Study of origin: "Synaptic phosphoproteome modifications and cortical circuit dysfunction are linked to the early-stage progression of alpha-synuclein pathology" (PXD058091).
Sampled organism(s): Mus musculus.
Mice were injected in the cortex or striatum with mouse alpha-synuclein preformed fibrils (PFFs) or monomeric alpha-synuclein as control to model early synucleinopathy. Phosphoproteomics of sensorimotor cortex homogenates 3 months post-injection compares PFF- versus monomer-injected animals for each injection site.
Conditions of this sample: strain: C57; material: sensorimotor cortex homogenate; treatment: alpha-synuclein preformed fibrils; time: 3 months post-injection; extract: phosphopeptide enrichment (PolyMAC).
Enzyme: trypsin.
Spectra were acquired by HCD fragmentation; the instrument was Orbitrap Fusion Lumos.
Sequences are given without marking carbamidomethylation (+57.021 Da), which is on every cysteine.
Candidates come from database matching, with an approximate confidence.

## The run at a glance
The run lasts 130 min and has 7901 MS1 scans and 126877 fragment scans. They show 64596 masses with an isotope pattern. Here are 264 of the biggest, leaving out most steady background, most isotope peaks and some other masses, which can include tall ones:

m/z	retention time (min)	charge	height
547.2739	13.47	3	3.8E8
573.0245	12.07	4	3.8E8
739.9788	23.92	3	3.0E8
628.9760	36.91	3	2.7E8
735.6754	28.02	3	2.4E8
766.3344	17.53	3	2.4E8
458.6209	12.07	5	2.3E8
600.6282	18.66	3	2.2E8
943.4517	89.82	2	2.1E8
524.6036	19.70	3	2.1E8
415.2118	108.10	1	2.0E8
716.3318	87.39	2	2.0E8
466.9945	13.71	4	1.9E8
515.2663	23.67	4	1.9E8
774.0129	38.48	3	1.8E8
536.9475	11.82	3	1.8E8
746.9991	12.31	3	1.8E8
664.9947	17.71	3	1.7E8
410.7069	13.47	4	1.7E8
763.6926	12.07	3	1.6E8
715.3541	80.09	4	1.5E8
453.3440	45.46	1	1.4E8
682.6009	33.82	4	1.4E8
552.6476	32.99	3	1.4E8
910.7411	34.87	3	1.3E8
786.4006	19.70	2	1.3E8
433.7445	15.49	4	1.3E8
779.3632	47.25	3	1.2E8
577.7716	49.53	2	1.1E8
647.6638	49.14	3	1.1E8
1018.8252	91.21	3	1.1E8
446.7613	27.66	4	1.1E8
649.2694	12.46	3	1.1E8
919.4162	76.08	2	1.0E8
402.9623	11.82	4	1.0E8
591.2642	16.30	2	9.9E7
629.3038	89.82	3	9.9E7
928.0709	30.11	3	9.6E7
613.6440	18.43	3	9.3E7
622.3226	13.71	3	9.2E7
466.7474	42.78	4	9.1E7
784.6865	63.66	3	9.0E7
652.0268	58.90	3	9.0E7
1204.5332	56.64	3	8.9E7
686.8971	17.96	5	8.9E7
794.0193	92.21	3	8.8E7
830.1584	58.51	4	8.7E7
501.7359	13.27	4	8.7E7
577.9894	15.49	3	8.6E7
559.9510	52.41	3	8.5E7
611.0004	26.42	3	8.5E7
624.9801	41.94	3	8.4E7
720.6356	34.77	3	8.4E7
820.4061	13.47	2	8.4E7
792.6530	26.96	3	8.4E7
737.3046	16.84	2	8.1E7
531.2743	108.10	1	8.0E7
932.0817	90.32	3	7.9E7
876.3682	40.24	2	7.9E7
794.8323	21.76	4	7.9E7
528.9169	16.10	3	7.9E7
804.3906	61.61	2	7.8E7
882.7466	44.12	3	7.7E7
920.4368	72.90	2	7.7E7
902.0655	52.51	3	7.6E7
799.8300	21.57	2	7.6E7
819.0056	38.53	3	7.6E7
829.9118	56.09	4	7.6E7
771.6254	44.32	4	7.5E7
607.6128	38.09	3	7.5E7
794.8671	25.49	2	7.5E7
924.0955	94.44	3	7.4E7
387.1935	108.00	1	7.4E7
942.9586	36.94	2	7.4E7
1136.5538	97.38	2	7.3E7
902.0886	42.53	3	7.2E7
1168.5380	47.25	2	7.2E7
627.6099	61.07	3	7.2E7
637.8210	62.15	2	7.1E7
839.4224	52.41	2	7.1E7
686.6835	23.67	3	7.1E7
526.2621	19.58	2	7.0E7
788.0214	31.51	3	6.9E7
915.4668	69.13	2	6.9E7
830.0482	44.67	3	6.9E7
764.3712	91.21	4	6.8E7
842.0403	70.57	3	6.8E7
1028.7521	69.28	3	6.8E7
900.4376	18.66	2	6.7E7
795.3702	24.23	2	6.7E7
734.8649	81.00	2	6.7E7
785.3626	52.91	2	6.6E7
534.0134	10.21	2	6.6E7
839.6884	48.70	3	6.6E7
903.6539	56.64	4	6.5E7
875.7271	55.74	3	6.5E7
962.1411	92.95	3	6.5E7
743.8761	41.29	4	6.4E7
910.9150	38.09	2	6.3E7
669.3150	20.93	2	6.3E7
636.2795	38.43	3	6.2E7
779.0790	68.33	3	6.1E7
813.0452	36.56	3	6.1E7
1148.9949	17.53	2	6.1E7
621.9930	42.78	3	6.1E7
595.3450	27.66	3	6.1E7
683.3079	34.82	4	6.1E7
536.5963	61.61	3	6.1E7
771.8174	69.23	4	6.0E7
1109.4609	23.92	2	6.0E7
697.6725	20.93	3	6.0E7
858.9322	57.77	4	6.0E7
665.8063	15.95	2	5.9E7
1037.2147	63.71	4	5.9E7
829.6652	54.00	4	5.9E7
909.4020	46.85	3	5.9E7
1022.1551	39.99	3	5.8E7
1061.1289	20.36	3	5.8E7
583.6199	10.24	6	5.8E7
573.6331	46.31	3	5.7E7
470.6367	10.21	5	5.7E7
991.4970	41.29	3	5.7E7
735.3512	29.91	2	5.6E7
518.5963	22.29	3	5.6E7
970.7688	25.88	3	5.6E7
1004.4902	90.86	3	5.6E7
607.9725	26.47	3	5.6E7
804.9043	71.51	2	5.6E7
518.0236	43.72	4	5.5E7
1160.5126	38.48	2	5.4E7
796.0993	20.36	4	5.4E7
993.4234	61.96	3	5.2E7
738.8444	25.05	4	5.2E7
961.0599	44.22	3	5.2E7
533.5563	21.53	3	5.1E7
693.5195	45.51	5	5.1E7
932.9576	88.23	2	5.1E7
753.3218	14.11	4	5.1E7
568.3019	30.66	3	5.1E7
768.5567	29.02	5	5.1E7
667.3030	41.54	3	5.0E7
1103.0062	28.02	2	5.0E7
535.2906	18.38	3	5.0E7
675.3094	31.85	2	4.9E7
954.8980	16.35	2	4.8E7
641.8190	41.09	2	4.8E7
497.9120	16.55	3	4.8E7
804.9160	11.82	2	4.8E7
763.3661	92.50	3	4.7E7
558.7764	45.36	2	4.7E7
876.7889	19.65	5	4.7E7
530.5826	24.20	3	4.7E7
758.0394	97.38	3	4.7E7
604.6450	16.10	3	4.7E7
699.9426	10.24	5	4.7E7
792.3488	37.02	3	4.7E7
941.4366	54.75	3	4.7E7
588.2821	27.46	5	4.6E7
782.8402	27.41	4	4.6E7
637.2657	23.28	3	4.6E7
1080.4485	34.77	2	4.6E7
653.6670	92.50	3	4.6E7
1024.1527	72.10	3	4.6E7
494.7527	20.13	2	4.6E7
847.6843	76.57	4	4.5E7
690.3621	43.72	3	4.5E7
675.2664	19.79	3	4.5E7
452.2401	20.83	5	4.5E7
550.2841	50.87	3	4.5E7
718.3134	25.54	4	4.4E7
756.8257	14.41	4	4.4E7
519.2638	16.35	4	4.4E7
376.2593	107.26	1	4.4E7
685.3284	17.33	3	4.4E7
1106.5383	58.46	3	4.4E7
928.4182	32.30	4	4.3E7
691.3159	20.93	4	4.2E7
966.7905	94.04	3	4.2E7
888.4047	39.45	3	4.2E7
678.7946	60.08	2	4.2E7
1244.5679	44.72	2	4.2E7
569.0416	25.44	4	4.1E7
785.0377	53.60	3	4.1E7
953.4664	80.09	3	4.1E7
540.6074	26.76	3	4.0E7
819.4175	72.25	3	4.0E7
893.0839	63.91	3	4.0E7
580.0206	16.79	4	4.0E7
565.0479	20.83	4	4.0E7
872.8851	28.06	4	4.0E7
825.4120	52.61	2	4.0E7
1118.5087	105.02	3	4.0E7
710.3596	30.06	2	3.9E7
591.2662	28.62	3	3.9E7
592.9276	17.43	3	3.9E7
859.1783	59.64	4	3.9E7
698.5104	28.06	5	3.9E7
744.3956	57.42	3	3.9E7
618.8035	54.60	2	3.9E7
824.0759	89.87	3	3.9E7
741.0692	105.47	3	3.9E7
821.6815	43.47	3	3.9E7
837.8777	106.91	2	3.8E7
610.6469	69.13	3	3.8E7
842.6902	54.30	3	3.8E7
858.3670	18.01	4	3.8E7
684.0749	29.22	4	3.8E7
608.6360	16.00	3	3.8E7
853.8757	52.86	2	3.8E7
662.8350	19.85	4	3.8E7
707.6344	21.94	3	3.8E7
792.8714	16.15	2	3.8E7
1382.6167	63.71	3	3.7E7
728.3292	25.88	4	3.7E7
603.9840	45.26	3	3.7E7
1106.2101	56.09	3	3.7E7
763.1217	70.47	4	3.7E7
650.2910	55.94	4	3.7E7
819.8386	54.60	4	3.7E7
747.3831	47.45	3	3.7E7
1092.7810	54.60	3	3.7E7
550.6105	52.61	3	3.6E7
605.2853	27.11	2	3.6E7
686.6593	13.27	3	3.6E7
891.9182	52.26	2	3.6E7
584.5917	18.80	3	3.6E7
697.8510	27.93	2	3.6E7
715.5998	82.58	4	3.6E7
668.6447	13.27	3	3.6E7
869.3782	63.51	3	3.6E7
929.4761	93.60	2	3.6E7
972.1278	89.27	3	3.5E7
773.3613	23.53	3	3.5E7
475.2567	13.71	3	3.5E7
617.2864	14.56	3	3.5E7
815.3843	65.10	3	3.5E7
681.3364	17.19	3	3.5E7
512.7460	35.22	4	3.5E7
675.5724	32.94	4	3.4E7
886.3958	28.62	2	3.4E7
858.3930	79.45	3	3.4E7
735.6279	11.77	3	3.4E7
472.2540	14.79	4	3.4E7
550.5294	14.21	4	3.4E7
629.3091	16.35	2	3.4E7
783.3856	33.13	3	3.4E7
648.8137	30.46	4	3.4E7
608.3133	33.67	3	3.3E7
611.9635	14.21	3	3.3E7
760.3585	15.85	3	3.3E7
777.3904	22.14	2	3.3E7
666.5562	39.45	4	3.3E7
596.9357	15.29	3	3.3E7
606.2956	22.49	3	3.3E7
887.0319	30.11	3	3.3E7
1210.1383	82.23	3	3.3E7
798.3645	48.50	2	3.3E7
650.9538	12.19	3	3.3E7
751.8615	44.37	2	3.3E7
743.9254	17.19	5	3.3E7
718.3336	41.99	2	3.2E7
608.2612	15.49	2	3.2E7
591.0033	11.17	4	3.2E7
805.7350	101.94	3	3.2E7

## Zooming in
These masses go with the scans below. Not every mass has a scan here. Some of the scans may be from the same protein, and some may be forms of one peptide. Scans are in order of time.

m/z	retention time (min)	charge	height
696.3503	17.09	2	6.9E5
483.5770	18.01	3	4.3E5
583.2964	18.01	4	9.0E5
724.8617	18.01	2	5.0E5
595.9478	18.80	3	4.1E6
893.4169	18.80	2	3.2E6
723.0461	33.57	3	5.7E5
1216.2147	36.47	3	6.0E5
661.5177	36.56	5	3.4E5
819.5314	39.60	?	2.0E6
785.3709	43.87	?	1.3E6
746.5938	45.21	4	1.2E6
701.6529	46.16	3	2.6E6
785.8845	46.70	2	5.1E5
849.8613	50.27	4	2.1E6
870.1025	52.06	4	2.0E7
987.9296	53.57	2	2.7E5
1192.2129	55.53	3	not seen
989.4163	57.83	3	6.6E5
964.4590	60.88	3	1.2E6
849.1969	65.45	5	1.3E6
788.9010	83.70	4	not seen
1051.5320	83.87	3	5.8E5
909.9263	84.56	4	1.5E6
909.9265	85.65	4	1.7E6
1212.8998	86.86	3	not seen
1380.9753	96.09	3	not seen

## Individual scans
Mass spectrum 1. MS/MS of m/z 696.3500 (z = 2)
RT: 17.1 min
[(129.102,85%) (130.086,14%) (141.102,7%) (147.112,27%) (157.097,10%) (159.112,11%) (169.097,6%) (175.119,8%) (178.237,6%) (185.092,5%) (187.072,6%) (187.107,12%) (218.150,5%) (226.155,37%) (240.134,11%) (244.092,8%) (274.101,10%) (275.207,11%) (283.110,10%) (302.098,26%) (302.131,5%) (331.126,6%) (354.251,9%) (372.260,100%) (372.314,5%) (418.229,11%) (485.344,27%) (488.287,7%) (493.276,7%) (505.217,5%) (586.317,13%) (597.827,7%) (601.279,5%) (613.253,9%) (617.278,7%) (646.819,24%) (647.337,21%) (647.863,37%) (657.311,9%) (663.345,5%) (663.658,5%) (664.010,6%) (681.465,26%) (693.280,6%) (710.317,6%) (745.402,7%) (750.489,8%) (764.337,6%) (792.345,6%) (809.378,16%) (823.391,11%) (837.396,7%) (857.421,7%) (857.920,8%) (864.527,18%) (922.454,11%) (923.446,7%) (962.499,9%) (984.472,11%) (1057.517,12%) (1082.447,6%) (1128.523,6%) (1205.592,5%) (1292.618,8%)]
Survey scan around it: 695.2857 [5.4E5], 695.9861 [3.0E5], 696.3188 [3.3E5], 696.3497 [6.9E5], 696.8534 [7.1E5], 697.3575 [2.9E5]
Ions assigned: {"147.112": "y1", "275.207": "y2", "372.260": "y3", "485.344": "y4", "681.465": "y6", "962.499": "y8", "1205.592": "y10", "1292.618": "y11", "646.819": "y11^2", "187.107": "b2", "302.131": "b3", "129.102": "y1-H2O", "130.086": "y1-NH3", "354.251": "y3-H2O", "750.489": "y7-H3PO4", "864.527": "y8-H3PO4", "597.827": "y11-H3PO4^2", "169.097": "b2-H2O", "613.253": "b6-H3PO4", "710.317": "b7-H3PO4", "809.378": "b8-H3PO4", "922.454": "b9-H3PO4", "159.112": "a2", "226.155": "internal PK", "244.092": "internal DQ", "331.126": "internal SDQ"}
Sequence: VSDQNS[Phospho]PVLPKK - 0.99

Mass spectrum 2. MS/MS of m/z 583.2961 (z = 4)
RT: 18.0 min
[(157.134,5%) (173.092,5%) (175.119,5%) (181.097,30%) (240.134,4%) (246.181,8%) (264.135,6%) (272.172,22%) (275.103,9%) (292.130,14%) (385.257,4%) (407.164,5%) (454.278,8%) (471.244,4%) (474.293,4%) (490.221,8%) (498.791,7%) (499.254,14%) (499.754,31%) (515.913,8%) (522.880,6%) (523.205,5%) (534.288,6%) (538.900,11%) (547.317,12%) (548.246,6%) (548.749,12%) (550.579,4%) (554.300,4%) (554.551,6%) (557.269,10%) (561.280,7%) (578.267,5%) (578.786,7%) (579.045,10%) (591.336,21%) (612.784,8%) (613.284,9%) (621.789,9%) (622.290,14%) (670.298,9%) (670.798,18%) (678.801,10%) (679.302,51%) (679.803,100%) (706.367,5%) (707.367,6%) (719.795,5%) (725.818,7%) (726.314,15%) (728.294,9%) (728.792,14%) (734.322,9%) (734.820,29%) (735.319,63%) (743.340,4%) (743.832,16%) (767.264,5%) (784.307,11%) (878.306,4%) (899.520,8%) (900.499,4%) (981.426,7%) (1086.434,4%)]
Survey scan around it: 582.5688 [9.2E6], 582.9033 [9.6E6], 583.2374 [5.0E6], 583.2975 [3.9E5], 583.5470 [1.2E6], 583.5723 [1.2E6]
Ions assigned: {"246.181": "y2", "474.293": "y4", "899.520": "y8", "498.791": "y9^2", "547.317": "y10^2", "173.092": "a2", "579.045": "precursor-NH3^4"}
Sequence: EADSKPVSQKS[Phospho]PPPAEKVEVK - 0.45 / EADSKPVS[Phospho]QKSPPPAEKVEVK - 0.25 / EADS[Phospho]KPVSQKSPPPAEKVEVK - 0.20

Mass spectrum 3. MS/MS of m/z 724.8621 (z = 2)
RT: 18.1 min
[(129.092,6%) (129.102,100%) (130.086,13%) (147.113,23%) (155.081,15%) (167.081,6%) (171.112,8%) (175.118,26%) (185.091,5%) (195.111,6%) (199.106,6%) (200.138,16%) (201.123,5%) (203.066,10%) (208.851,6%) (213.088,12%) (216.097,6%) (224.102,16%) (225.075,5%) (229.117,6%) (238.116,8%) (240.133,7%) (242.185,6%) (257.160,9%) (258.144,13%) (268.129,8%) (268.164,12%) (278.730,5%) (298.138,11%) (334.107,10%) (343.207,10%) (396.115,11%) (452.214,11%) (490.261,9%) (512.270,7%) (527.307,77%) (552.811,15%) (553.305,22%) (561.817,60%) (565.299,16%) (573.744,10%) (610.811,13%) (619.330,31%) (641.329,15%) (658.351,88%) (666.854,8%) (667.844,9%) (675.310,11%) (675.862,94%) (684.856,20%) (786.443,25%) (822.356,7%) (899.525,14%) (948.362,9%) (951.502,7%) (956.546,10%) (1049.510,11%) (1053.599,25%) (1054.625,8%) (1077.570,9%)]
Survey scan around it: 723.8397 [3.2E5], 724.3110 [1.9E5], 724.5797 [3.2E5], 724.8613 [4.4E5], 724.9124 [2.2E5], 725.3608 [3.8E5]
Ions assigned: {"147.113": "y1", "490.261": "y4", "658.351": "y6", "786.443": "y7", "899.525": "y8", "956.546": "y9", "1053.599": "y10", "527.307": "y10^2", "610.811": "y11^2", "229.117": "b2", "396.115": "b3", "129.102": "y1-H2O", "130.086": "y1-NH3", "257.160": "y2-H2O", "258.144": "y2-NH3", "641.329": "y6-NH3", "561.817": "y11-H3PO4^2", "619.330": "y12-H3PO4^2", "298.138": "b3-H3PO4", "452.214": "b5-H3PO4", "565.299": "b6-H3PO4", "201.123": "a2", "675.862": "precursor-H3PO4^2", "155.081": "internal PG", "171.112": "internal GL", "216.097": "internal SQ", "242.185": "internal LK", "268.164": "internal PGL"}
Sequence: IDS[Phospho]PGLKPASQQK - 0.99

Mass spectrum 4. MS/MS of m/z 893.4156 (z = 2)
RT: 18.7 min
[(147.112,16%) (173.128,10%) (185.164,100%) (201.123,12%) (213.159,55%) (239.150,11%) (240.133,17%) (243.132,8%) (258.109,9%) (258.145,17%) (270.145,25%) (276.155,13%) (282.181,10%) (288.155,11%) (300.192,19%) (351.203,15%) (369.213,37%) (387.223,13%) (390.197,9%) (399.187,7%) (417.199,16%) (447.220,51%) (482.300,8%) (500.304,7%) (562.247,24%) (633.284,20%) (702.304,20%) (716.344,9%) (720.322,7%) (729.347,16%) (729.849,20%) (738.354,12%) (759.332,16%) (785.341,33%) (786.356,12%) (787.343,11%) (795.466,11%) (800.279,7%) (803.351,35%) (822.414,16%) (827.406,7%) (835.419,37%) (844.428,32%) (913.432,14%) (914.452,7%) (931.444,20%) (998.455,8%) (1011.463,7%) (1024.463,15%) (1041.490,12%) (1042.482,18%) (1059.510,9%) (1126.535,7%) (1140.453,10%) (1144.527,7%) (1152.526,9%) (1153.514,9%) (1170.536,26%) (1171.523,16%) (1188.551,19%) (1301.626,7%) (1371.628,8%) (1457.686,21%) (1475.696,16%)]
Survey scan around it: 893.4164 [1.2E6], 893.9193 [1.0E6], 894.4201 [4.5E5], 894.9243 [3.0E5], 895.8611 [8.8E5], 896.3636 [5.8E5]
Ions assigned: {"147.112": "y1", "276.155": "y2", "390.197": "y3", "447.220": "y4", "562.247": "y5", "633.284": "y6", "800.279": "y7", "787.343": "y14^2", "213.159": "b2", "300.192": "b3", "387.223": "b4", "500.304": "b5", "258.145": "y2-H2O", "702.304": "y7-H3PO4", "803.351": "y8-H3PO4", "931.444": "y9-H3PO4", "1059.510": "y10-H3PO4", "1140.453": "y10-NH3", "1188.551": "y11-H3PO4", "1301.626": "y12-H3PO4", "1475.696": "y14-H3PO4", "738.354": "y14-H3PO4^2", "282.181": "b3-H2O", "369.213": "b4-H2O", "482.300": "b5-H2O", "185.164": "a2", "844.428": "precursor-H3PO4^2", "173.128": "internal IS-CO", "201.123": "internal IS", "243.132": "internal IE", "258.109": "internal EQ", "270.145": "internal ISS-H2O", "288.155": "internal ISS", "417.199": "internal SSIE"}
Sequence: VISSIEQKTS[Phospho]ADGNEK - 0.95

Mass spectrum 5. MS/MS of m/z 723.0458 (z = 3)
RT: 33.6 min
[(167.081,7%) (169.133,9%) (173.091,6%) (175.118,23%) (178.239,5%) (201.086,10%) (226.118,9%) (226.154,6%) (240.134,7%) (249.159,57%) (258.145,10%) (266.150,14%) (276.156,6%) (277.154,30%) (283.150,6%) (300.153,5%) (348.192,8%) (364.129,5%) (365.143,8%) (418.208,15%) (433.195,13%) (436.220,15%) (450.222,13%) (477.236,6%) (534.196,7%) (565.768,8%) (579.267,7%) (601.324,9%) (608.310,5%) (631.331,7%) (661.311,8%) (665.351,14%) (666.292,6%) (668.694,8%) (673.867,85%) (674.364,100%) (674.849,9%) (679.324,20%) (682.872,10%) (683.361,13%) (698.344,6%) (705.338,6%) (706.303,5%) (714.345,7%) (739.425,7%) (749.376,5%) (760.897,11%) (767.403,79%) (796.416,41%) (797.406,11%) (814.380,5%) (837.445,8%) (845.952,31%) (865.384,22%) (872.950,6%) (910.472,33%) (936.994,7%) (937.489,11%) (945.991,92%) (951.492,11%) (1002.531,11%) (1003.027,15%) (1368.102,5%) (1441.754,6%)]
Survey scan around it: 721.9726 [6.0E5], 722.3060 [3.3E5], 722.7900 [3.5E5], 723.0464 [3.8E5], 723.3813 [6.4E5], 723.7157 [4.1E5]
Ions assigned: {"276.156": "y2", "450.222": "y4", "579.267": "y5", "760.897": "y14^2", "796.416": "y15^2", "845.952": "y16^2", "910.472": "y17^2", "945.991": "y18^2", "1002.531": "y19^2", "668.694": "y19^3", "277.154": "b2", "348.192": "b3", "477.236": "b4", "258.145": "y2-H2O", "173.091": "y3-H2O^2", "433.195": "y4-NH3", "661.311": "y6-NH3", "837.445": "y16-NH3^2", "936.994": "y18-H2O^2", "937.489": "b18-H2O^2", "249.159": "a2", "300.153": "internal AEV", "1003.027": "y19^2 13C"}
Sequence: YLAEVATGEKRATVVESSEK - 0.90

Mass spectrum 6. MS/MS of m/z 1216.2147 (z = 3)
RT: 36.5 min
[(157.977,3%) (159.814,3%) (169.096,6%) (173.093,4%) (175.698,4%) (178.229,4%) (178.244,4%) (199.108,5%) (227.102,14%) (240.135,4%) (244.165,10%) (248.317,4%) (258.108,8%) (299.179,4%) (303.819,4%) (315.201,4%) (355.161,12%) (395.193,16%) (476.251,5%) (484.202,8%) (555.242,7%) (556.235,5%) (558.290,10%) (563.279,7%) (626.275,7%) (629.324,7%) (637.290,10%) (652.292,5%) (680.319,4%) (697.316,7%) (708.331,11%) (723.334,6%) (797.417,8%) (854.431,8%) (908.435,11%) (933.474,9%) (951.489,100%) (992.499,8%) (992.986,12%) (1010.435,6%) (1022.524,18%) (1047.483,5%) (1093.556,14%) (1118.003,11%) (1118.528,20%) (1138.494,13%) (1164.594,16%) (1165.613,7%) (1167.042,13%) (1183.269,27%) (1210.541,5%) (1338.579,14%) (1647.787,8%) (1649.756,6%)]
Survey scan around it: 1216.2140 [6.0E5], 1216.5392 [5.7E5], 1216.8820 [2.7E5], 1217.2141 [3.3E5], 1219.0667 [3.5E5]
Ions assigned: no assignments
Sequence: not identified

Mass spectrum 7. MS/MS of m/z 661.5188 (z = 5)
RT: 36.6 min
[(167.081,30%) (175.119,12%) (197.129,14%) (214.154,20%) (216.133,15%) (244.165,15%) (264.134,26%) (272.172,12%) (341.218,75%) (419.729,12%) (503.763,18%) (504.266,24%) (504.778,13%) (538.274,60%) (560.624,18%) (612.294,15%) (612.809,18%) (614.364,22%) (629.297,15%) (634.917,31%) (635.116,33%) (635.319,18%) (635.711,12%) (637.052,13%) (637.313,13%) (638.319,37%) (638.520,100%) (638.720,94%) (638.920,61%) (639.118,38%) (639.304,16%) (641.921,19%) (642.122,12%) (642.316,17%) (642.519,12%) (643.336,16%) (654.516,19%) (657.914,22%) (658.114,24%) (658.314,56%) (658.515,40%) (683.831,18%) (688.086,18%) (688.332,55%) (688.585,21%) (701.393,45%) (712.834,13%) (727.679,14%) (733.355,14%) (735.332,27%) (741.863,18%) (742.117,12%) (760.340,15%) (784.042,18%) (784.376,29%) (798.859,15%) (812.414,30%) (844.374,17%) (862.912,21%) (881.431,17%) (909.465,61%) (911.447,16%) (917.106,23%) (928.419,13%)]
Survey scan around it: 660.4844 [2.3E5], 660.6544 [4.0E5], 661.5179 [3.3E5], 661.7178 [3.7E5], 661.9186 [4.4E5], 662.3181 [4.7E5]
Ions assigned: {"175.119": "y1", "272.172": "y2", "614.364": "y5", "701.393": "y6", "419.729": "y7^2", "504.778": "y9^2", "560.624": "y15^3", "727.679": "b19^3", "214.154": "a2", "641.921": "precursor-H3PO4^5", "657.914": "precursor-H2O^5", "658.114": "precursor-NH3^5", "642.122": "precursor-H3PO4^5 13C", "658.314": "precursor-NH3^5 13C", "658.515": "precursor-NH3^5 13C2"}
Sequence: QLS[Phospho]KPLSERTN[Deamidated]SSDSERSPDLGHSTQIPR - 0.15 / QLSKPLSERTNSSDSERS[Phospho]PDLGHSTQIPR isolated at M+1 - 0.15 / QLS[Phospho]KPLSERTNSSDSERSPDLGHSTQIPR isolated at M+1 - 0.10 / QLSKPLS[Phospho]ERTNSSDSERSPDLGHSTQIPR isolated at M+1 - 0.10 / none of these - 0.50

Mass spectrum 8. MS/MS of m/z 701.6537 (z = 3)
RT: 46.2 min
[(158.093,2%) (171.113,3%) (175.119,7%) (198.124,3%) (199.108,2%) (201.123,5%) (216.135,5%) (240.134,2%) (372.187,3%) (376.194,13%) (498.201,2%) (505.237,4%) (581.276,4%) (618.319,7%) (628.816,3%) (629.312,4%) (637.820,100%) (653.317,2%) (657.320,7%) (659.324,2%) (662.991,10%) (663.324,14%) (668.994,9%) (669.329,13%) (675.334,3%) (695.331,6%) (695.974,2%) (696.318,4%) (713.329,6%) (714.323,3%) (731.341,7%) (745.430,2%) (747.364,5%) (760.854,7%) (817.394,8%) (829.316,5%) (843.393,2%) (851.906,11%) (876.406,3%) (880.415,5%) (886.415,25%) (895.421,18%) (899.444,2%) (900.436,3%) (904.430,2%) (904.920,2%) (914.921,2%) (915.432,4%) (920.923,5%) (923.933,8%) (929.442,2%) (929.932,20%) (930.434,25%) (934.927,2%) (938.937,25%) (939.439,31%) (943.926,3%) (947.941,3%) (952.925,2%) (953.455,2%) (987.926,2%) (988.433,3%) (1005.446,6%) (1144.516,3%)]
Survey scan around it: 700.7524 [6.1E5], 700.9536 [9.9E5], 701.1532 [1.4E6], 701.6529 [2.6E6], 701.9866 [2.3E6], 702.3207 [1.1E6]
Ions assigned: {"175.119": "y1", "376.194": "y4", "505.237": "y5", "618.319": "y6", "747.364": "y7", "876.406": "y8", "1005.446": "y9", "581.276": "y10^2", "637.820": "y11^2", "695.331": "y12^2", "760.854": "y13^2", "817.394": "y14^2", "987.926": "y17^2", "216.135": "b2", "829.316": "b7", "158.093": "y1-NH3", "1144.516": "y10-NH3", "628.816": "y11-H2O^2", "629.312": "y11-NH3^2", "851.906": "y15-H3PO4^2", "895.421": "y16-H3PO4^2", "938.937": "y17-H3PO4^2", "198.124": "b2-H2O", "199.108": "b2-NH3", "372.187": "b4-H3PO4", "731.341": "b7-H3PO4", "668.994": "precursor-H3PO4^3", "695.974": "precursor-NH3^3", "669.329": "precursor-H3PO4^3 13C", "939.439": "y17-H3PO4^2 13C", "988.433": "y17^2 13C"}
Sequence: KSSS[Phospho]LMDIREEELEGGSR - 0.95

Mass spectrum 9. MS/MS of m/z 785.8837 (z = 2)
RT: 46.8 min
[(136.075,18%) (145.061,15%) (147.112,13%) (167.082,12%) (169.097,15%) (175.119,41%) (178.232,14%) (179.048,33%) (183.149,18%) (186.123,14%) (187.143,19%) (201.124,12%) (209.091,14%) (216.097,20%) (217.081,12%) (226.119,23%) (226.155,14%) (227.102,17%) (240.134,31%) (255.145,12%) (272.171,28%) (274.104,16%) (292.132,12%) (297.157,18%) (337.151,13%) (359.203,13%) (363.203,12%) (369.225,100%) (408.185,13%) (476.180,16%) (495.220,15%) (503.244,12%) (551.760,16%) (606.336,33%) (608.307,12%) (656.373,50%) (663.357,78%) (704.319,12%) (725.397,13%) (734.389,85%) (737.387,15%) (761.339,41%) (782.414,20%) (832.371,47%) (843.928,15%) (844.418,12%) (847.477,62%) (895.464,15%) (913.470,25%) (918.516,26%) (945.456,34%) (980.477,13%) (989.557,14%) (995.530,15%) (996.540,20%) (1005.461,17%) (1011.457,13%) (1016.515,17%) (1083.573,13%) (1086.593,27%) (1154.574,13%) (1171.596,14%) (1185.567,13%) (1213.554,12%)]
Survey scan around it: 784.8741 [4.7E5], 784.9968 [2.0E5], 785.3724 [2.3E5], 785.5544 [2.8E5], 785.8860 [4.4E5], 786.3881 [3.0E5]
Ions assigned: {"175.119": "y1", "272.171": "y2", "369.225": "y3", "704.319": "y6", "761.339": "y7", "832.371": "y8", "945.456": "y9", "201.124": "b2", "255.145": "y2-NH3", "606.336": "y6-H3PO4", "663.357": "y7-H3PO4", "734.389": "y8-H3PO4", "847.477": "y9-H3PO4", "918.516": "y10-H3PO4", "989.557": "y11-H3PO4", "608.307": "b7-H2O", "169.097": "internal PA", "217.081": "internal SE", "226.119": "internal GPA", "240.134": "internal PAA", "274.104": "internal SEG", "297.157": "internal GPAA"}
Sequence: LSEGPAALAGPAS[Phospho]PPR - 0.99

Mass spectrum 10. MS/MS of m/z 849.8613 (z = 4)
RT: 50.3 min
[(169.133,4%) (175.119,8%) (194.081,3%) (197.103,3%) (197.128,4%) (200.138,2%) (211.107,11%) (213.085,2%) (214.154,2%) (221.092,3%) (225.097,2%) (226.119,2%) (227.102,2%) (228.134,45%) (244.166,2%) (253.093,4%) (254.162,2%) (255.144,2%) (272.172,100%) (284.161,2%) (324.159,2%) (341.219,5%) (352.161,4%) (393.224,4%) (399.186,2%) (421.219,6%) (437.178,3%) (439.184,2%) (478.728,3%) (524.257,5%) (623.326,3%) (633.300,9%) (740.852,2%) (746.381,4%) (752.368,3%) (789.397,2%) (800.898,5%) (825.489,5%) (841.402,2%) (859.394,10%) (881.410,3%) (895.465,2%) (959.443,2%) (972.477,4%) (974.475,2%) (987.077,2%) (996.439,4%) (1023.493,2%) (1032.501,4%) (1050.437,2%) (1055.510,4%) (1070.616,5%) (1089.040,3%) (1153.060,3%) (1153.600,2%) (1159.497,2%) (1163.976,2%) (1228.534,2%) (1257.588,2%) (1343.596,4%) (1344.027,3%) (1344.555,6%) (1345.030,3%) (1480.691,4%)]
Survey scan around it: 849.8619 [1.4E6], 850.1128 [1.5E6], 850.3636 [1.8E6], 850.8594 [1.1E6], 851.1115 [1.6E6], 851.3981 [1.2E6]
Ions assigned: {"175.119": "y1", "272.172": "y2", "524.257": "y4", "623.326": "y5", "752.368": "y6", "881.410": "y7", "996.439": "y8", "1159.497": "y9", "228.134": "b2", "341.219": "b3", "254.162": "y2-H2O", "255.144": "y2-NH3", "211.107": "b2-NH3", "200.138": "a2", "169.133": "internal PV-CO", "197.103": "internal SH-CO", "197.128": "internal PV", "213.085": "internal PD", "225.097": "internal SH", "227.102": "internal PE", "253.093": "internal HD", "284.161": "internal PVS", "352.161": "internal VHD", "399.186": "internal PVSD", "421.219": "internal PVSH", "437.178": "internal SHPD", "439.184": "internal PDPE", "633.300": "internal PVSHPD"}
Sequence: VQIPVSHPDPEPVSDNEDDS[Phospho]YDEEVHDPR - 0.35 / VQIPVS[Phospho]HPDPEPVSDNEDDSYDEEVHDPR - 0.25 / VQIPVSHPDPEPVS[Phospho]DNEDDSYDEEVHDPR - 0.25

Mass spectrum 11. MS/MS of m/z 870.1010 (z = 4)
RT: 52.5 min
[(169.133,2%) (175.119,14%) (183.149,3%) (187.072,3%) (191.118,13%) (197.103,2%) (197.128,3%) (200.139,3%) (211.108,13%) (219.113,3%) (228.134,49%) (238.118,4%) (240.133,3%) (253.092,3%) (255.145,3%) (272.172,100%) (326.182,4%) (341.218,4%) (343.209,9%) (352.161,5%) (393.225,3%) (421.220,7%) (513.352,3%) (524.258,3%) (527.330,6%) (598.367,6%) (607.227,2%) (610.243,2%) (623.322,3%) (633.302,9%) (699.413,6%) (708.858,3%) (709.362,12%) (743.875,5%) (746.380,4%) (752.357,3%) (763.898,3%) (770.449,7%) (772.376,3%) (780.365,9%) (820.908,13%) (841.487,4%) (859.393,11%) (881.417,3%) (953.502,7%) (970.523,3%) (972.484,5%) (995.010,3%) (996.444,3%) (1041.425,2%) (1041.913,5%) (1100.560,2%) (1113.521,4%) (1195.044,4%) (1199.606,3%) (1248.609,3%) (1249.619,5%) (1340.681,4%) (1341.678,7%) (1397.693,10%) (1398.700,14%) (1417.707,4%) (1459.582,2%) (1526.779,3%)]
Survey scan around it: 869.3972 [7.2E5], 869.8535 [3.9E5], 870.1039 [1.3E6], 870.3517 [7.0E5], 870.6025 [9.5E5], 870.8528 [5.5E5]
Ions assigned: {"175.119": "y1", "272.172": "y2", "524.258": "y4", "623.322": "y5", "881.417": "y7", "996.444": "y8", "228.134": "b2", "341.218": "b3", "1199.606": "b11", "255.145": "y2-NH3", "211.108": "b2-NH3", "200.139": "a2", "169.133": "internal PV-CO", "197.128": "internal PV", "253.092": "internal HD", "352.161": "internal VHD", "421.220": "internal PVSH", "633.302": "internal PVSHPD"}
Sequence: VQIPVSHPDPEPVS[Phospho]DNEDDS[Phospho]YDEEVHDPR isolated at M+1 - 0.35 / VQIPVSHPDPEPVS[Phospho]DNEDDSY[Phospho]DEEVHDPR isolated at M+1 - 0.25 / VQIPVSHPDPEPVSDNEDDS[Phospho]Y[Phospho]DEEVHDPR isolated at M+1 - 0.15 / VQIPVS[Phospho]HPDPEPVS[Phospho]DNEDDSYDEEVHDPR isolated at M+1 - 0.05 / none of these - 0.20

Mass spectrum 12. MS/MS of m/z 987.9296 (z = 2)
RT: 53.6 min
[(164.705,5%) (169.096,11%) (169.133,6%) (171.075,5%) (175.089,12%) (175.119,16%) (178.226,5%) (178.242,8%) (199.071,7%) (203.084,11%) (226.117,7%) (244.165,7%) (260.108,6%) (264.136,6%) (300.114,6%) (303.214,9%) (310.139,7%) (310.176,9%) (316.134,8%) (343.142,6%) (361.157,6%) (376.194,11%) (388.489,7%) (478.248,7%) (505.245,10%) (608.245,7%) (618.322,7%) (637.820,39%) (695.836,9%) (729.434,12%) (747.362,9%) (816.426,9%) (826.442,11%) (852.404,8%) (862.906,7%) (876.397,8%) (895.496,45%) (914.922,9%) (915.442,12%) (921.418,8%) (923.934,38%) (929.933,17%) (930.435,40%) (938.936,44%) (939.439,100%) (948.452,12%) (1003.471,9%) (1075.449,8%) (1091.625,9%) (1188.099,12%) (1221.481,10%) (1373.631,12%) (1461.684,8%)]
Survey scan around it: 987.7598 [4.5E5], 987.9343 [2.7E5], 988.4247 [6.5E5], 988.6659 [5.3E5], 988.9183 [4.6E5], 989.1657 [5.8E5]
Against scan 8, this peptide measures about 128.09 Da lighter. Recurring here: scan 8's y1, y4, y6, y7 and y11^2.
Ions assigned: {"175.119": "y1", "376.194": "y4", "618.322": "y6", "747.362": "y7", "637.820": "y11^2", "852.404": "y15-NH3^2", "938.936": "precursor-H3PO4^2"}
Sequence: S[Phospho]SSLMDIREEELEGGSR - 0.60 / SS[Phospho]SLMDIREEELEGGSR - 0.15 / SSS[Phospho]LMDIREEELEGGSR - 0.10

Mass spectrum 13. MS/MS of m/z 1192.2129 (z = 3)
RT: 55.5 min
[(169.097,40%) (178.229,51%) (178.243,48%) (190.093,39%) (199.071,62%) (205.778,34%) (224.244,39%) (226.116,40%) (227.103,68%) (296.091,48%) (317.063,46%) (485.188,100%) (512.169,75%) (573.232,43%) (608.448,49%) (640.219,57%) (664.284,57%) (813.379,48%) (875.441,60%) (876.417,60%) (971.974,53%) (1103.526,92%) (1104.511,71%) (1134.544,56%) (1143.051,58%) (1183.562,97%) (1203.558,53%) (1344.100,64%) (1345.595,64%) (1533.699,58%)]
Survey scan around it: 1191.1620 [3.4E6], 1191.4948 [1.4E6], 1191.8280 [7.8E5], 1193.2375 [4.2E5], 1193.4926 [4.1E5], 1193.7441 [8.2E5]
Ions assigned: {"875.441": "y8", "1103.526": "y10", "813.379": "b8", "1104.511": "b11", "1203.558": "b12", "1533.699": "b15", "971.974": "y18-H3PO4^2"}
Sequence: LSSVSSHDSGFVSQDPTYSKPPS[Phospho]PMPSDITSQK isolated at M+1 - 0.40 / LSSVSSHDSGFVSQDPTYS[Phospho]KPPSPMPSDITSQK isolated at M+1 - 0.15 / LSSVSSHDSGFVSQDPT[Phospho]YSKPPSPMPSDITSQK isolated at M+1 - 0.05 / none of these - 0.40

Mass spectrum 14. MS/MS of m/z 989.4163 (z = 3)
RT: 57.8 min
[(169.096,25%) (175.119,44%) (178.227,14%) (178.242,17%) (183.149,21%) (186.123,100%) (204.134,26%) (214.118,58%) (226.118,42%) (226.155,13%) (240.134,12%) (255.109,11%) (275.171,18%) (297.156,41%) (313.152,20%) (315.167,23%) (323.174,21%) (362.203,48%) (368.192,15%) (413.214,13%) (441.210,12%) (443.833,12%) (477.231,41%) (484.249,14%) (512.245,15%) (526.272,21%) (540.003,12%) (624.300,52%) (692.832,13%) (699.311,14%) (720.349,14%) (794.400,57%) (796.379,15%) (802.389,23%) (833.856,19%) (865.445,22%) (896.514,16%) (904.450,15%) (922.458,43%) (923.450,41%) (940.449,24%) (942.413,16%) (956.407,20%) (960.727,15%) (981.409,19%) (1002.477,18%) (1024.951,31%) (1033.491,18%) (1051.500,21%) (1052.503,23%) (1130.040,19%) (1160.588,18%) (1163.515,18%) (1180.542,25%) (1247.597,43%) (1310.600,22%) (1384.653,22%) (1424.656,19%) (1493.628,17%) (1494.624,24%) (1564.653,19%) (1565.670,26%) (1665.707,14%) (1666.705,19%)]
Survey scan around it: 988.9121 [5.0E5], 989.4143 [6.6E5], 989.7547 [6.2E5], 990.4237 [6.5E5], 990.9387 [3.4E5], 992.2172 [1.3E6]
Ions assigned: {"175.119": "y1", "526.272": "y4", "802.389": "y6", "1160.588": "y10", "1247.597": "y11", "624.300": "y11^2", "1384.653": "y12", "692.832": "y12^2", "169.096": "b2", "297.156": "b3", "441.210": "b5", "512.245": "b6", "413.214": "a5", "484.249": "a6", "226.118": "internal GAP", "313.152": "internal PQS", "477.231": "internal SIFE"}
Sequence: APQSGAPLPS[Phospho]S[Phospho]GN[Deamidated]EQHSSASIFEHVDR - 0.55 / APQSGAPLPS[Phospho]S[Phospho]GNEQ[Deamidated]HSSASIFEHVDR - 0.20 / APQSGAPLPS[Phospho]S[Phospho]GNEQHSSASIFEHVDR isolated at M+1 - 0.15

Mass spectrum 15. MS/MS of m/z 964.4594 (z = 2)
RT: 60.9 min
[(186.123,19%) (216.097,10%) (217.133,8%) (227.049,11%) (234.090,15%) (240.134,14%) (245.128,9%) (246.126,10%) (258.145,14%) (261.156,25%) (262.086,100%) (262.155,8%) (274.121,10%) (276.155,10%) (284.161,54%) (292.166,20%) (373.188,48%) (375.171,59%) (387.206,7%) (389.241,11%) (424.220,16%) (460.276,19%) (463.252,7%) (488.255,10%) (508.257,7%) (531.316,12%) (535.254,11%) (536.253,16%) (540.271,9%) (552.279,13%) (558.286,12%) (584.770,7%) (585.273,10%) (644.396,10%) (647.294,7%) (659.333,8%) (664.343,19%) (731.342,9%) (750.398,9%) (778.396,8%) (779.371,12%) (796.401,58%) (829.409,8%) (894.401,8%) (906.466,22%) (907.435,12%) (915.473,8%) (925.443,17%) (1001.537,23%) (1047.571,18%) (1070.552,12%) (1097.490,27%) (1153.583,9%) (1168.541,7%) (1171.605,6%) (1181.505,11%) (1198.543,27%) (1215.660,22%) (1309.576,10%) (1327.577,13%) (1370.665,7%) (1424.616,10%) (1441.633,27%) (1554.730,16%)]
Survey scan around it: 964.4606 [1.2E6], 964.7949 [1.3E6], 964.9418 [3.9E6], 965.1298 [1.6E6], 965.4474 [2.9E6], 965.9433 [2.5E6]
Ions assigned: {"276.155": "y2", "389.241": "y3", "460.276": "y4", "531.316": "y5", "644.396": "y6", "1001.537": "y9", "1168.541": "y10", "584.770": "y10^2", "258.145": "b3", "558.286": "b6", "659.333": "b7", "1070.552": "y10-H3PO4", "1171.605": "y11-H3PO4", "240.134": "b3-H2O", "540.271": "b6-H2O", "829.409": "b9-H3PO4", "1370.665": "b14-H3PO4", "915.473": "precursor-H3PO4^2", "585.273": "y10^2 13C"}
Sequence: GSLGKDTTS[Phospho]PMELAALEK - 0.98
Looks chimeric with: TCLLNETGDEPFQYKN (2+), giving y2 261.156, b2 262.086, b3 375.171, y3 424.220, b4 488.255, y4 552.279, b6 731.342, y6 796.401, y7 925.443, y9 1097.490, y10 1198.543, y11 1327.577, y12 1441.633

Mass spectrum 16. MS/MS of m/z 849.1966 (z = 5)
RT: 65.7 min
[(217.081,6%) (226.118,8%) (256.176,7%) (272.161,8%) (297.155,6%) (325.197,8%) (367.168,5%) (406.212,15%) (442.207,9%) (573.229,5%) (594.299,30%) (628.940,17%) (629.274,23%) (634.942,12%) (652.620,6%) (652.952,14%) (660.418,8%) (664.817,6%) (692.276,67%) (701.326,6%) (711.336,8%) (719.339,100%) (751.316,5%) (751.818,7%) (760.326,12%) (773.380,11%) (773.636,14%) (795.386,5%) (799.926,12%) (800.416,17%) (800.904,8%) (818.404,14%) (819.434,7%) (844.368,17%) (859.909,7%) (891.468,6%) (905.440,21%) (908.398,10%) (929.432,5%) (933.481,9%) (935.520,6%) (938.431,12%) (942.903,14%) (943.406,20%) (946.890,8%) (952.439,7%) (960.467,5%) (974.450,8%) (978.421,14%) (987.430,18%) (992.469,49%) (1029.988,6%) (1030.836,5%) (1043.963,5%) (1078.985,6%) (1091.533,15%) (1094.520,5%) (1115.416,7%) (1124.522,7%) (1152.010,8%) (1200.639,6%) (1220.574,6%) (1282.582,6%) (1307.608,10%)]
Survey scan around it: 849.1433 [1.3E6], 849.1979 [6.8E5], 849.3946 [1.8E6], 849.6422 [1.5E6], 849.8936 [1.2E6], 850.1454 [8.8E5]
Ions assigned: no assignments
Sequence: no confident match

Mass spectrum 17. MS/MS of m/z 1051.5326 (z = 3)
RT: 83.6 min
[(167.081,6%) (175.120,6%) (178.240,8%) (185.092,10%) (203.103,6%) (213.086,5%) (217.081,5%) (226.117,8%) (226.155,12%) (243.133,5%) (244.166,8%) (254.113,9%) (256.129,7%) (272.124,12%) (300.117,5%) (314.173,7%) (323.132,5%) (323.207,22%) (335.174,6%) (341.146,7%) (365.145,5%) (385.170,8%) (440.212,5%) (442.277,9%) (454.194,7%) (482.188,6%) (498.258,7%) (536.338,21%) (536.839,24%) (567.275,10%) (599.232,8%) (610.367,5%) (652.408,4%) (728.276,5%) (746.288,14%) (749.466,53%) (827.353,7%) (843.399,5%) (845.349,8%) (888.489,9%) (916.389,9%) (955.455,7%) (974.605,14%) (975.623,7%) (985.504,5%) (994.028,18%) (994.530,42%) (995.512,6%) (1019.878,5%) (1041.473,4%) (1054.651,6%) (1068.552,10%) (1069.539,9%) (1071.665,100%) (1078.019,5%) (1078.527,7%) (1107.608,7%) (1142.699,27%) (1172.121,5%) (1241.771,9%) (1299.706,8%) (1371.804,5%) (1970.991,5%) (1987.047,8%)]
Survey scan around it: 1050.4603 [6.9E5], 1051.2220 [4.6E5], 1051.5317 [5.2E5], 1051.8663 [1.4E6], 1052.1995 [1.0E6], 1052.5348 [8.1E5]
Ions assigned: {"175.120": "y1", "442.277": "y4", "652.408": "y6", "749.466": "y7", "974.605": "y9", "1071.665": "y10", "536.338": "y10^2", "1142.699": "y11", "1241.771": "y12", "1987.047": "y19", "994.028": "y19^2", "203.103": "b2", "1054.651": "y10-NH3", "985.504": "y19-NH3^2", "185.092": "b2-H2O", "272.124": "b3-H2O", "1068.552": "b11-H3PO4", "213.086": "internal PD", "217.081": "internal SE", "226.155": "internal PK", "243.133": "internal EL", "256.129": "internal PSA", "300.117": "internal PDS", "314.173": "internal AEL", "323.207": "internal PPK", "385.170": "internal PSAE", "498.258": "internal PSAEL", "536.839": "y10^2 13C"}
Sequence: TTSVS[Phospho]PSAELLPDSTSEEVAPPKPPLPGIR - 0.70 / TTS[Phospho]VSPSAELLPDSTSEEVAPPKPPLPGIR - 0.10 / TTSVSPS[Phospho]AELLPDSTSEEVAPPKPPLPGIR - 0.05 / none of these - 0.15

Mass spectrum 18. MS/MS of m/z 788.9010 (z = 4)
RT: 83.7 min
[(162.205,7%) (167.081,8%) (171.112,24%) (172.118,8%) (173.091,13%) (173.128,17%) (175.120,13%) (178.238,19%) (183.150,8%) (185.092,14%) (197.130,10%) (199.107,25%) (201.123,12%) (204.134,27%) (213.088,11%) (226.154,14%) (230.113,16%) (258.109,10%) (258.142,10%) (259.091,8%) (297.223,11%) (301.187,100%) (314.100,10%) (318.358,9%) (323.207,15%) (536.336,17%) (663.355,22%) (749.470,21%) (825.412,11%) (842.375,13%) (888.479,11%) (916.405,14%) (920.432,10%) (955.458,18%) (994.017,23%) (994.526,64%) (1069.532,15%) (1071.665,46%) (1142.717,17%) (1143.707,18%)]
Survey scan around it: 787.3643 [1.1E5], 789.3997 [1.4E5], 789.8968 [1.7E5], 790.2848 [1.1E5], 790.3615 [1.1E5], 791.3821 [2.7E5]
Ions assigned: {"175.120": "y1", "749.470": "y7", "1071.665": "y10", "536.336": "y10^2", "1142.717": "y11", "994.017": "y19^2", "185.092": "b2-H2O", "842.375": "b9-H3PO4", "955.458": "b10-H3PO4", "323.207": "internal PPK"}
Sequence: TTSVS[Phospho]PSAELLPDSTSEEVAPPKPPLPGIR - 0.30 / TT[Phospho]SVSPSAELLPDSTSEEVAPPKPPLPGIR - 0.10 / T[Phospho]TSVSPSAELLPDSTSEEVAPPKPPLPGIR - 0.05 / TTS[Phospho]VSPSAELLPDSTSEEVAPPKPPLPGIR - 0.05 / none of these - 0.50

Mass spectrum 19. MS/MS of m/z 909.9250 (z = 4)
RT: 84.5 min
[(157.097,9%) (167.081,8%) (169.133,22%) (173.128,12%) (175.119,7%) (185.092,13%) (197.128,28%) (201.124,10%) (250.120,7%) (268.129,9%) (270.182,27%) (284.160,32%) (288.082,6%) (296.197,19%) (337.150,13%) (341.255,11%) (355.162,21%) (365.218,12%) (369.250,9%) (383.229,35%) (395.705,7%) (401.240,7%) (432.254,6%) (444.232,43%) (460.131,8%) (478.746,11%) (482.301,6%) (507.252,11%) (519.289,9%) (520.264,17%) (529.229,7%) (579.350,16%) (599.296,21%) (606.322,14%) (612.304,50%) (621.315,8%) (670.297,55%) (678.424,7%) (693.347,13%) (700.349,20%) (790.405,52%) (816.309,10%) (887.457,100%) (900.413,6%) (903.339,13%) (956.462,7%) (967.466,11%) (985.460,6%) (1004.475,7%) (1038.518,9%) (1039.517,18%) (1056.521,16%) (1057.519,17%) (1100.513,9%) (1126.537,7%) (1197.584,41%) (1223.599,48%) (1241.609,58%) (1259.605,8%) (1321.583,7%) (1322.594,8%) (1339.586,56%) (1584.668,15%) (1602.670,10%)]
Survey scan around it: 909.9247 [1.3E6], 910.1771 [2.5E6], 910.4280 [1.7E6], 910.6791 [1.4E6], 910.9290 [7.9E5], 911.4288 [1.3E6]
Ions assigned: {"175.119": "y1", "432.254": "y4", "519.289": "y5", "606.322": "y6", "693.347": "y7", "790.405": "y8", "395.705": "y8^2", "887.457": "y9", "444.232": "y9^2", "1339.586": "y13", "670.297": "y13^2", "157.097": "b2", "270.182": "b3", "369.250": "b4", "700.349": "b7", "1056.521": "b11", "1602.670": "b17", "478.746": "y10-H3PO4^2", "1057.519": "y11-H3PO4", "1241.609": "y13-H3PO4", "1321.583": "y13-H2O", "621.315": "y13-H3PO4^2", "967.466": "b10-H2O", "1038.518": "b11-H2O", "1584.668": "b17-H2O", "341.255": "a4", "167.081": "internal SP-H2O", "169.133": "internal PV-CO", "173.128": "internal SL-CO", "185.092": "internal SP", "197.128": "internal PV", "201.124": "internal SL", "284.160": "internal SPV", "288.082": "internal DGD", "296.197": "internal PVV", "383.229": "internal SPVV", "401.240": "internal VSLT", "1322.594": "y13-H2O 13C"}
Sequence: VGLVEDSPSTAGDGDDSPVVSLTVPSTS[Phospho]PPSSSGLSR - 0.50 / VGLVEDSPSTAGDGDDSPVVSLTVPS[Phospho]TSPPSSSGLSR - 0.35

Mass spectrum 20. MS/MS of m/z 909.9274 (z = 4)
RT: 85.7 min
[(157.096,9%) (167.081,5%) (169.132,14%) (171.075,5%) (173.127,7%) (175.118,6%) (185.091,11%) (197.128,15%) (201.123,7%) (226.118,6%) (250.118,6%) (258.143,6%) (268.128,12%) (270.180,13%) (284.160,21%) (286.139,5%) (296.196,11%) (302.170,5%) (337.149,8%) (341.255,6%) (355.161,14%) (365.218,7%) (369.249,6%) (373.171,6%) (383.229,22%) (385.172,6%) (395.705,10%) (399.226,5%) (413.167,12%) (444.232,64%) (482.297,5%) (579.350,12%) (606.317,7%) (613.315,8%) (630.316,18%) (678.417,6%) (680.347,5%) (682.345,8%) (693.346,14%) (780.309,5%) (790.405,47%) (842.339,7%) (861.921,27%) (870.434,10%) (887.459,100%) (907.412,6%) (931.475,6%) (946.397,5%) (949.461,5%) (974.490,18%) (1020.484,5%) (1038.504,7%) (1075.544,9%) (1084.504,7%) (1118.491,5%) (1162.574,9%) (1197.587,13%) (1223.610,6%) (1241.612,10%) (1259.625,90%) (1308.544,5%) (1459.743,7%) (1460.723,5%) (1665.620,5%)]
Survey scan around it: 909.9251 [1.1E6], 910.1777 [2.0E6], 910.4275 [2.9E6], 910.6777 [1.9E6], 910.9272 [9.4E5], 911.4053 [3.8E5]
Ions assigned: {"175.118": "y1", "606.317": "y6", "693.346": "y7", "790.405": "y8", "395.705": "y8^2", "887.459": "y9", "444.232": "y9^2", "974.490": "y10", "1075.544": "y11", "1162.574": "y12", "1259.625": "y13", "630.316": "y13^2", "1459.743": "y15", "157.096": "b2", "270.180": "b3", "369.249": "b4", "613.315": "b6", "780.309": "b7", "1308.544": "b13", "870.434": "y9-NH3", "1241.612": "y13-H2O", "682.345": "b7-H3PO4", "946.397": "b9-H2O", "1038.504": "b11-H3PO4", "1118.491": "b11-H2O", "341.255": "a4", "167.081": "internal PS-H2O", "169.132": "internal PV-CO", "173.127": "internal SL-CO", "185.091": "internal PS", "197.128": "internal PV", "201.123": "internal SL", "258.143": "internal SGL", "268.128": "internal PST-H2O", "284.160": "internal SPV", "286.139": "internal PST", "296.196": "internal PVV", "302.170": "internal SLT", "373.171": "internal PSTS", "383.229": "internal SPVV", "399.226": "internal GLVE"}
Sequence: VGLVEDS[Phospho]PSTAGDGDDSPVVSLTVPSTSPPSSSGLSR - 0.65 / VGLVEDSPSTAGDGDDS[Phospho]PVVSLTVPSTSPPSSSGLSR - 0.15 / VGLVEDSPS[Phospho]TAGDGDDSPVVSLTVPSTSPPSSSGLSR - 0.05 / none of these - 0.15

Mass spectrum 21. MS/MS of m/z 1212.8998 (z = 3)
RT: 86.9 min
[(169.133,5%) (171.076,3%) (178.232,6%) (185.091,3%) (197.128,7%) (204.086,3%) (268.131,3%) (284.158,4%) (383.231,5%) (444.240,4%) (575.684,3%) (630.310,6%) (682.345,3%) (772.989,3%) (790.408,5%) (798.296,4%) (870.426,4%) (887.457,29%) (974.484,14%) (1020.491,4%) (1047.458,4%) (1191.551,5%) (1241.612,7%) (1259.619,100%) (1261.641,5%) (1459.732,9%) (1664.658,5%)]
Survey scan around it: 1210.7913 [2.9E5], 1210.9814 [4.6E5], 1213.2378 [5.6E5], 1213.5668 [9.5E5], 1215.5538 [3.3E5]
Ions assigned: {"790.408": "y8", "887.457": "y9", "444.240": "y9^2", "974.484": "y10", "1259.619": "y13", "630.310": "y13^2", "1459.732": "y15", "870.426": "y9-NH3", "1241.612": "y13-H2O", "682.345": "b7-H3PO4", "1047.458": "b10-H2O", "1664.658": "b17-H2O", "169.133": "internal PV-CO", "185.091": "internal PS", "197.128": "internal PV", "284.158": "internal SPV"}
Sequence: VGLVEDS[Phospho]PSTAGDGDDSPVVSLTVPSTSPPSSSGLSR - 0.25 / VGLVEDSPSTAGDGDDS[Phospho]PVVSLTVPSTSPPSSSGLSR - 0.20 / VGLVEDSPS[Phospho]TAGDGDDSPVVSLTVPSTSPPSSSGLSR - 0.05 / none of these - 0.50

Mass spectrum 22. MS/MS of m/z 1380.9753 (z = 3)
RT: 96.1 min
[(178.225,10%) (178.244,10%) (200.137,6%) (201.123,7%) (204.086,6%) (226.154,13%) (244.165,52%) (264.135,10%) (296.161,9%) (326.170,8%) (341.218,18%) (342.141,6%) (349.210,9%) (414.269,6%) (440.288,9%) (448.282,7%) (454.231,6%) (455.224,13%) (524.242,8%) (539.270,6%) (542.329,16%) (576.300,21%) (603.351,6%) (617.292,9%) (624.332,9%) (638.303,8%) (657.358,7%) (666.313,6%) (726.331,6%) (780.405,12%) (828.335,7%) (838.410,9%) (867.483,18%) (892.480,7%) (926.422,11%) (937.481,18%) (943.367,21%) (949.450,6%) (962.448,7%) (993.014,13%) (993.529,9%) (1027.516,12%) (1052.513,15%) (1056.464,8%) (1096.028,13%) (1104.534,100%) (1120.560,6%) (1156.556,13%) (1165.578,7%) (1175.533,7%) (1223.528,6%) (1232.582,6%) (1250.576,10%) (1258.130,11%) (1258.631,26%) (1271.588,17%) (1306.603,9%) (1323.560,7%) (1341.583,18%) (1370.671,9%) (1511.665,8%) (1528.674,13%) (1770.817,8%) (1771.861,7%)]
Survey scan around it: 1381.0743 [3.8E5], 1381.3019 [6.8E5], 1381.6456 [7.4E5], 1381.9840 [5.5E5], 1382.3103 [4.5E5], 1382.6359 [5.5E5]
Ions assigned: {"244.165": "y2", "414.269": "y4", "542.329": "y5", "657.358": "y6", "867.483": "y8", "1027.516": "y9", "1156.556": "y10", "1271.588": "y11", "1370.671": "y12", "1104.534": "y20^2", "1258.130": "y23^2", "226.154": "y2-H2O", "1096.028": "y20-NH3^2", "342.141": "b4-H3PO4", "455.224": "b5-H3PO4", "1528.674": "b15-H3PO4", "296.161": "internal PPT", "326.170": "internal PLD", "454.231": "internal PLDQ", "603.351": "internal PPLPPT", "624.332": "internal PLDQGL", "1258.631": "y23^2 13C"}
Sequence: ASNS[Phospho]LISGLSQDEEDPPLPPTPMNSLVDECPLDQGLPK - 0.40 / ASNSLIS[Phospho]GLSQDEEDPPLPPTPMNSLVDECPLDQGLPK - 0.20 / ASNSLISGLS[Phospho]QDEEDPPLPPTPMNSLVDECPLDQGLPK - 0.15 / AS[Phospho]NSLISGLSQDEEDPPLPPTPMNSLVDECPLDQGLPK - 0.15

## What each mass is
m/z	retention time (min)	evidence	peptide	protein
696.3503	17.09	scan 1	VSDQNS[Phospho]PVLPKK	Usp24
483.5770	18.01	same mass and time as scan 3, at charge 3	IDS[Phospho]PGLKPASQQK	Tjp1
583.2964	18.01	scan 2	EADSKPVSQKS[Phospho]PPPAEKVEVK (site uncertain)	Bag3
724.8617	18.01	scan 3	IDS[Phospho]PGLKPASQQK	Tjp1
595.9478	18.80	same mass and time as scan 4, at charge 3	VISSIEQKTS[Phospho]ADGNEK	Ywhag
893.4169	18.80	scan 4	VISSIEQKTS[Phospho]ADGNEK	Ywhag
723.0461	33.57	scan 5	YLAEVATGEKRATVVESSEK	Ywhag
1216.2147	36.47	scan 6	unlabelled	-
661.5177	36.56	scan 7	QLS[Phospho]KPLSERTN[Deamidated]SSDSERSPDLGHSTQIPR (only a guess)	Pacs1, if the peptide is right
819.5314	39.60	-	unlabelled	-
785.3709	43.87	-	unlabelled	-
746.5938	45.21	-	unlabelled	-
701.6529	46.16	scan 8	KSSS[Phospho]LMDIREEELEGGSR	Als2
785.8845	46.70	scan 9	LSEGPAALAGPAS[Phospho]PPR	Rusc2
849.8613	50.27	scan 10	VQIPVSHPDPEPVSDNEDDS[Phospho]YDEEVHDPR (site uncertain)	Tjp1
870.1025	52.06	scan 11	VQIPVSHPDPEPVS[Phospho]DNEDDS[Phospho]YDEEVHDPR isolated at M+1 (only a guess)	Tjp1, if the peptide is right
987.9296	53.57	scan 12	S[Phospho]SSLMDIREEELEGGSR (site uncertain)	Als2
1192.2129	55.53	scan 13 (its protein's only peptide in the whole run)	LSSVSSHDSGFVSQDPTYSKPPS[Phospho]PMPSDITSQK isolated at M+1 (only a guess)	Mtss2, if the peptide is right (rests on one peptide)
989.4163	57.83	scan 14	APQSGAPLPS[Phospho]S[Phospho]GN[Deamidated]EQHSSASIFEHVDR (uncertain)	Kiaa1549
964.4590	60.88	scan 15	GSLGKDTTS[Phospho]PMELAALEK	Pacs1
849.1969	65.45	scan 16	unlabelled	-
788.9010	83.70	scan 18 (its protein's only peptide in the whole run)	TTSVS[Phospho]PSAELLPDSTSEEVAPPKPPLPGIR (only a guess)	Rapgef1, if the peptide is right (rests on one peptide)
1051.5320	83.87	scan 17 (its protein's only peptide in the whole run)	TTSVS[Phospho]PSAELLPDSTSEEVAPPKPPLPGIR (site uncertain)	Rapgef1 (rests on one peptide)
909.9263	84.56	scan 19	VGLVEDSPSTAGDGDDSPVVSLTVPSTS[Phospho]PPSSSGLSR (site uncertain)	Pacs1
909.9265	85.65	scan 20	VGLVEDS[Phospho]PSTAGDGDDSPVVSLTVPSTSPPSSSGLSR (site uncertain)	Pacs1
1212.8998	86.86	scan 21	VGLVEDS[Phospho]PSTAGDGDDSPVVSLTVPSTSPPSSSGLSR (only a guess)	Pacs1, if the peptide is right
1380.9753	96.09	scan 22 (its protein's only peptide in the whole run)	ASNS[Phospho]LISGLSQDEEDPPLPPTPMNSLVDECPLDQGLPK (site uncertain)	Prune1 (rests on one peptide)

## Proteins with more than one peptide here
- Scans 3 and 10: 2 peptides of Tight junction protein 1 (Tjp1, P39447). These scans cover residues 112-140 and 910-922 of its 1745 residues. Scan 11 may belong here too.
- Scans 4 and 5: 2 peptides of 14-3-3 protein gamma (Ywhag, P61982). These scans cover residues 62-77 and 133-152 of its 247 residues.
- Scans 8 and 12: 2 peptides of Alsin (Als2, Q920R0). These scans cover residues 457-474 of its 1651 residues.
- Scans 15, 19 and 20: 2 peptides of Phosphofurin acidic cluster sorting protein 1 (Pacs1, Q8K212). These scans cover residues 420-437 and 752-788 of its 961 residues. Scans 7 and 21 may belong here too.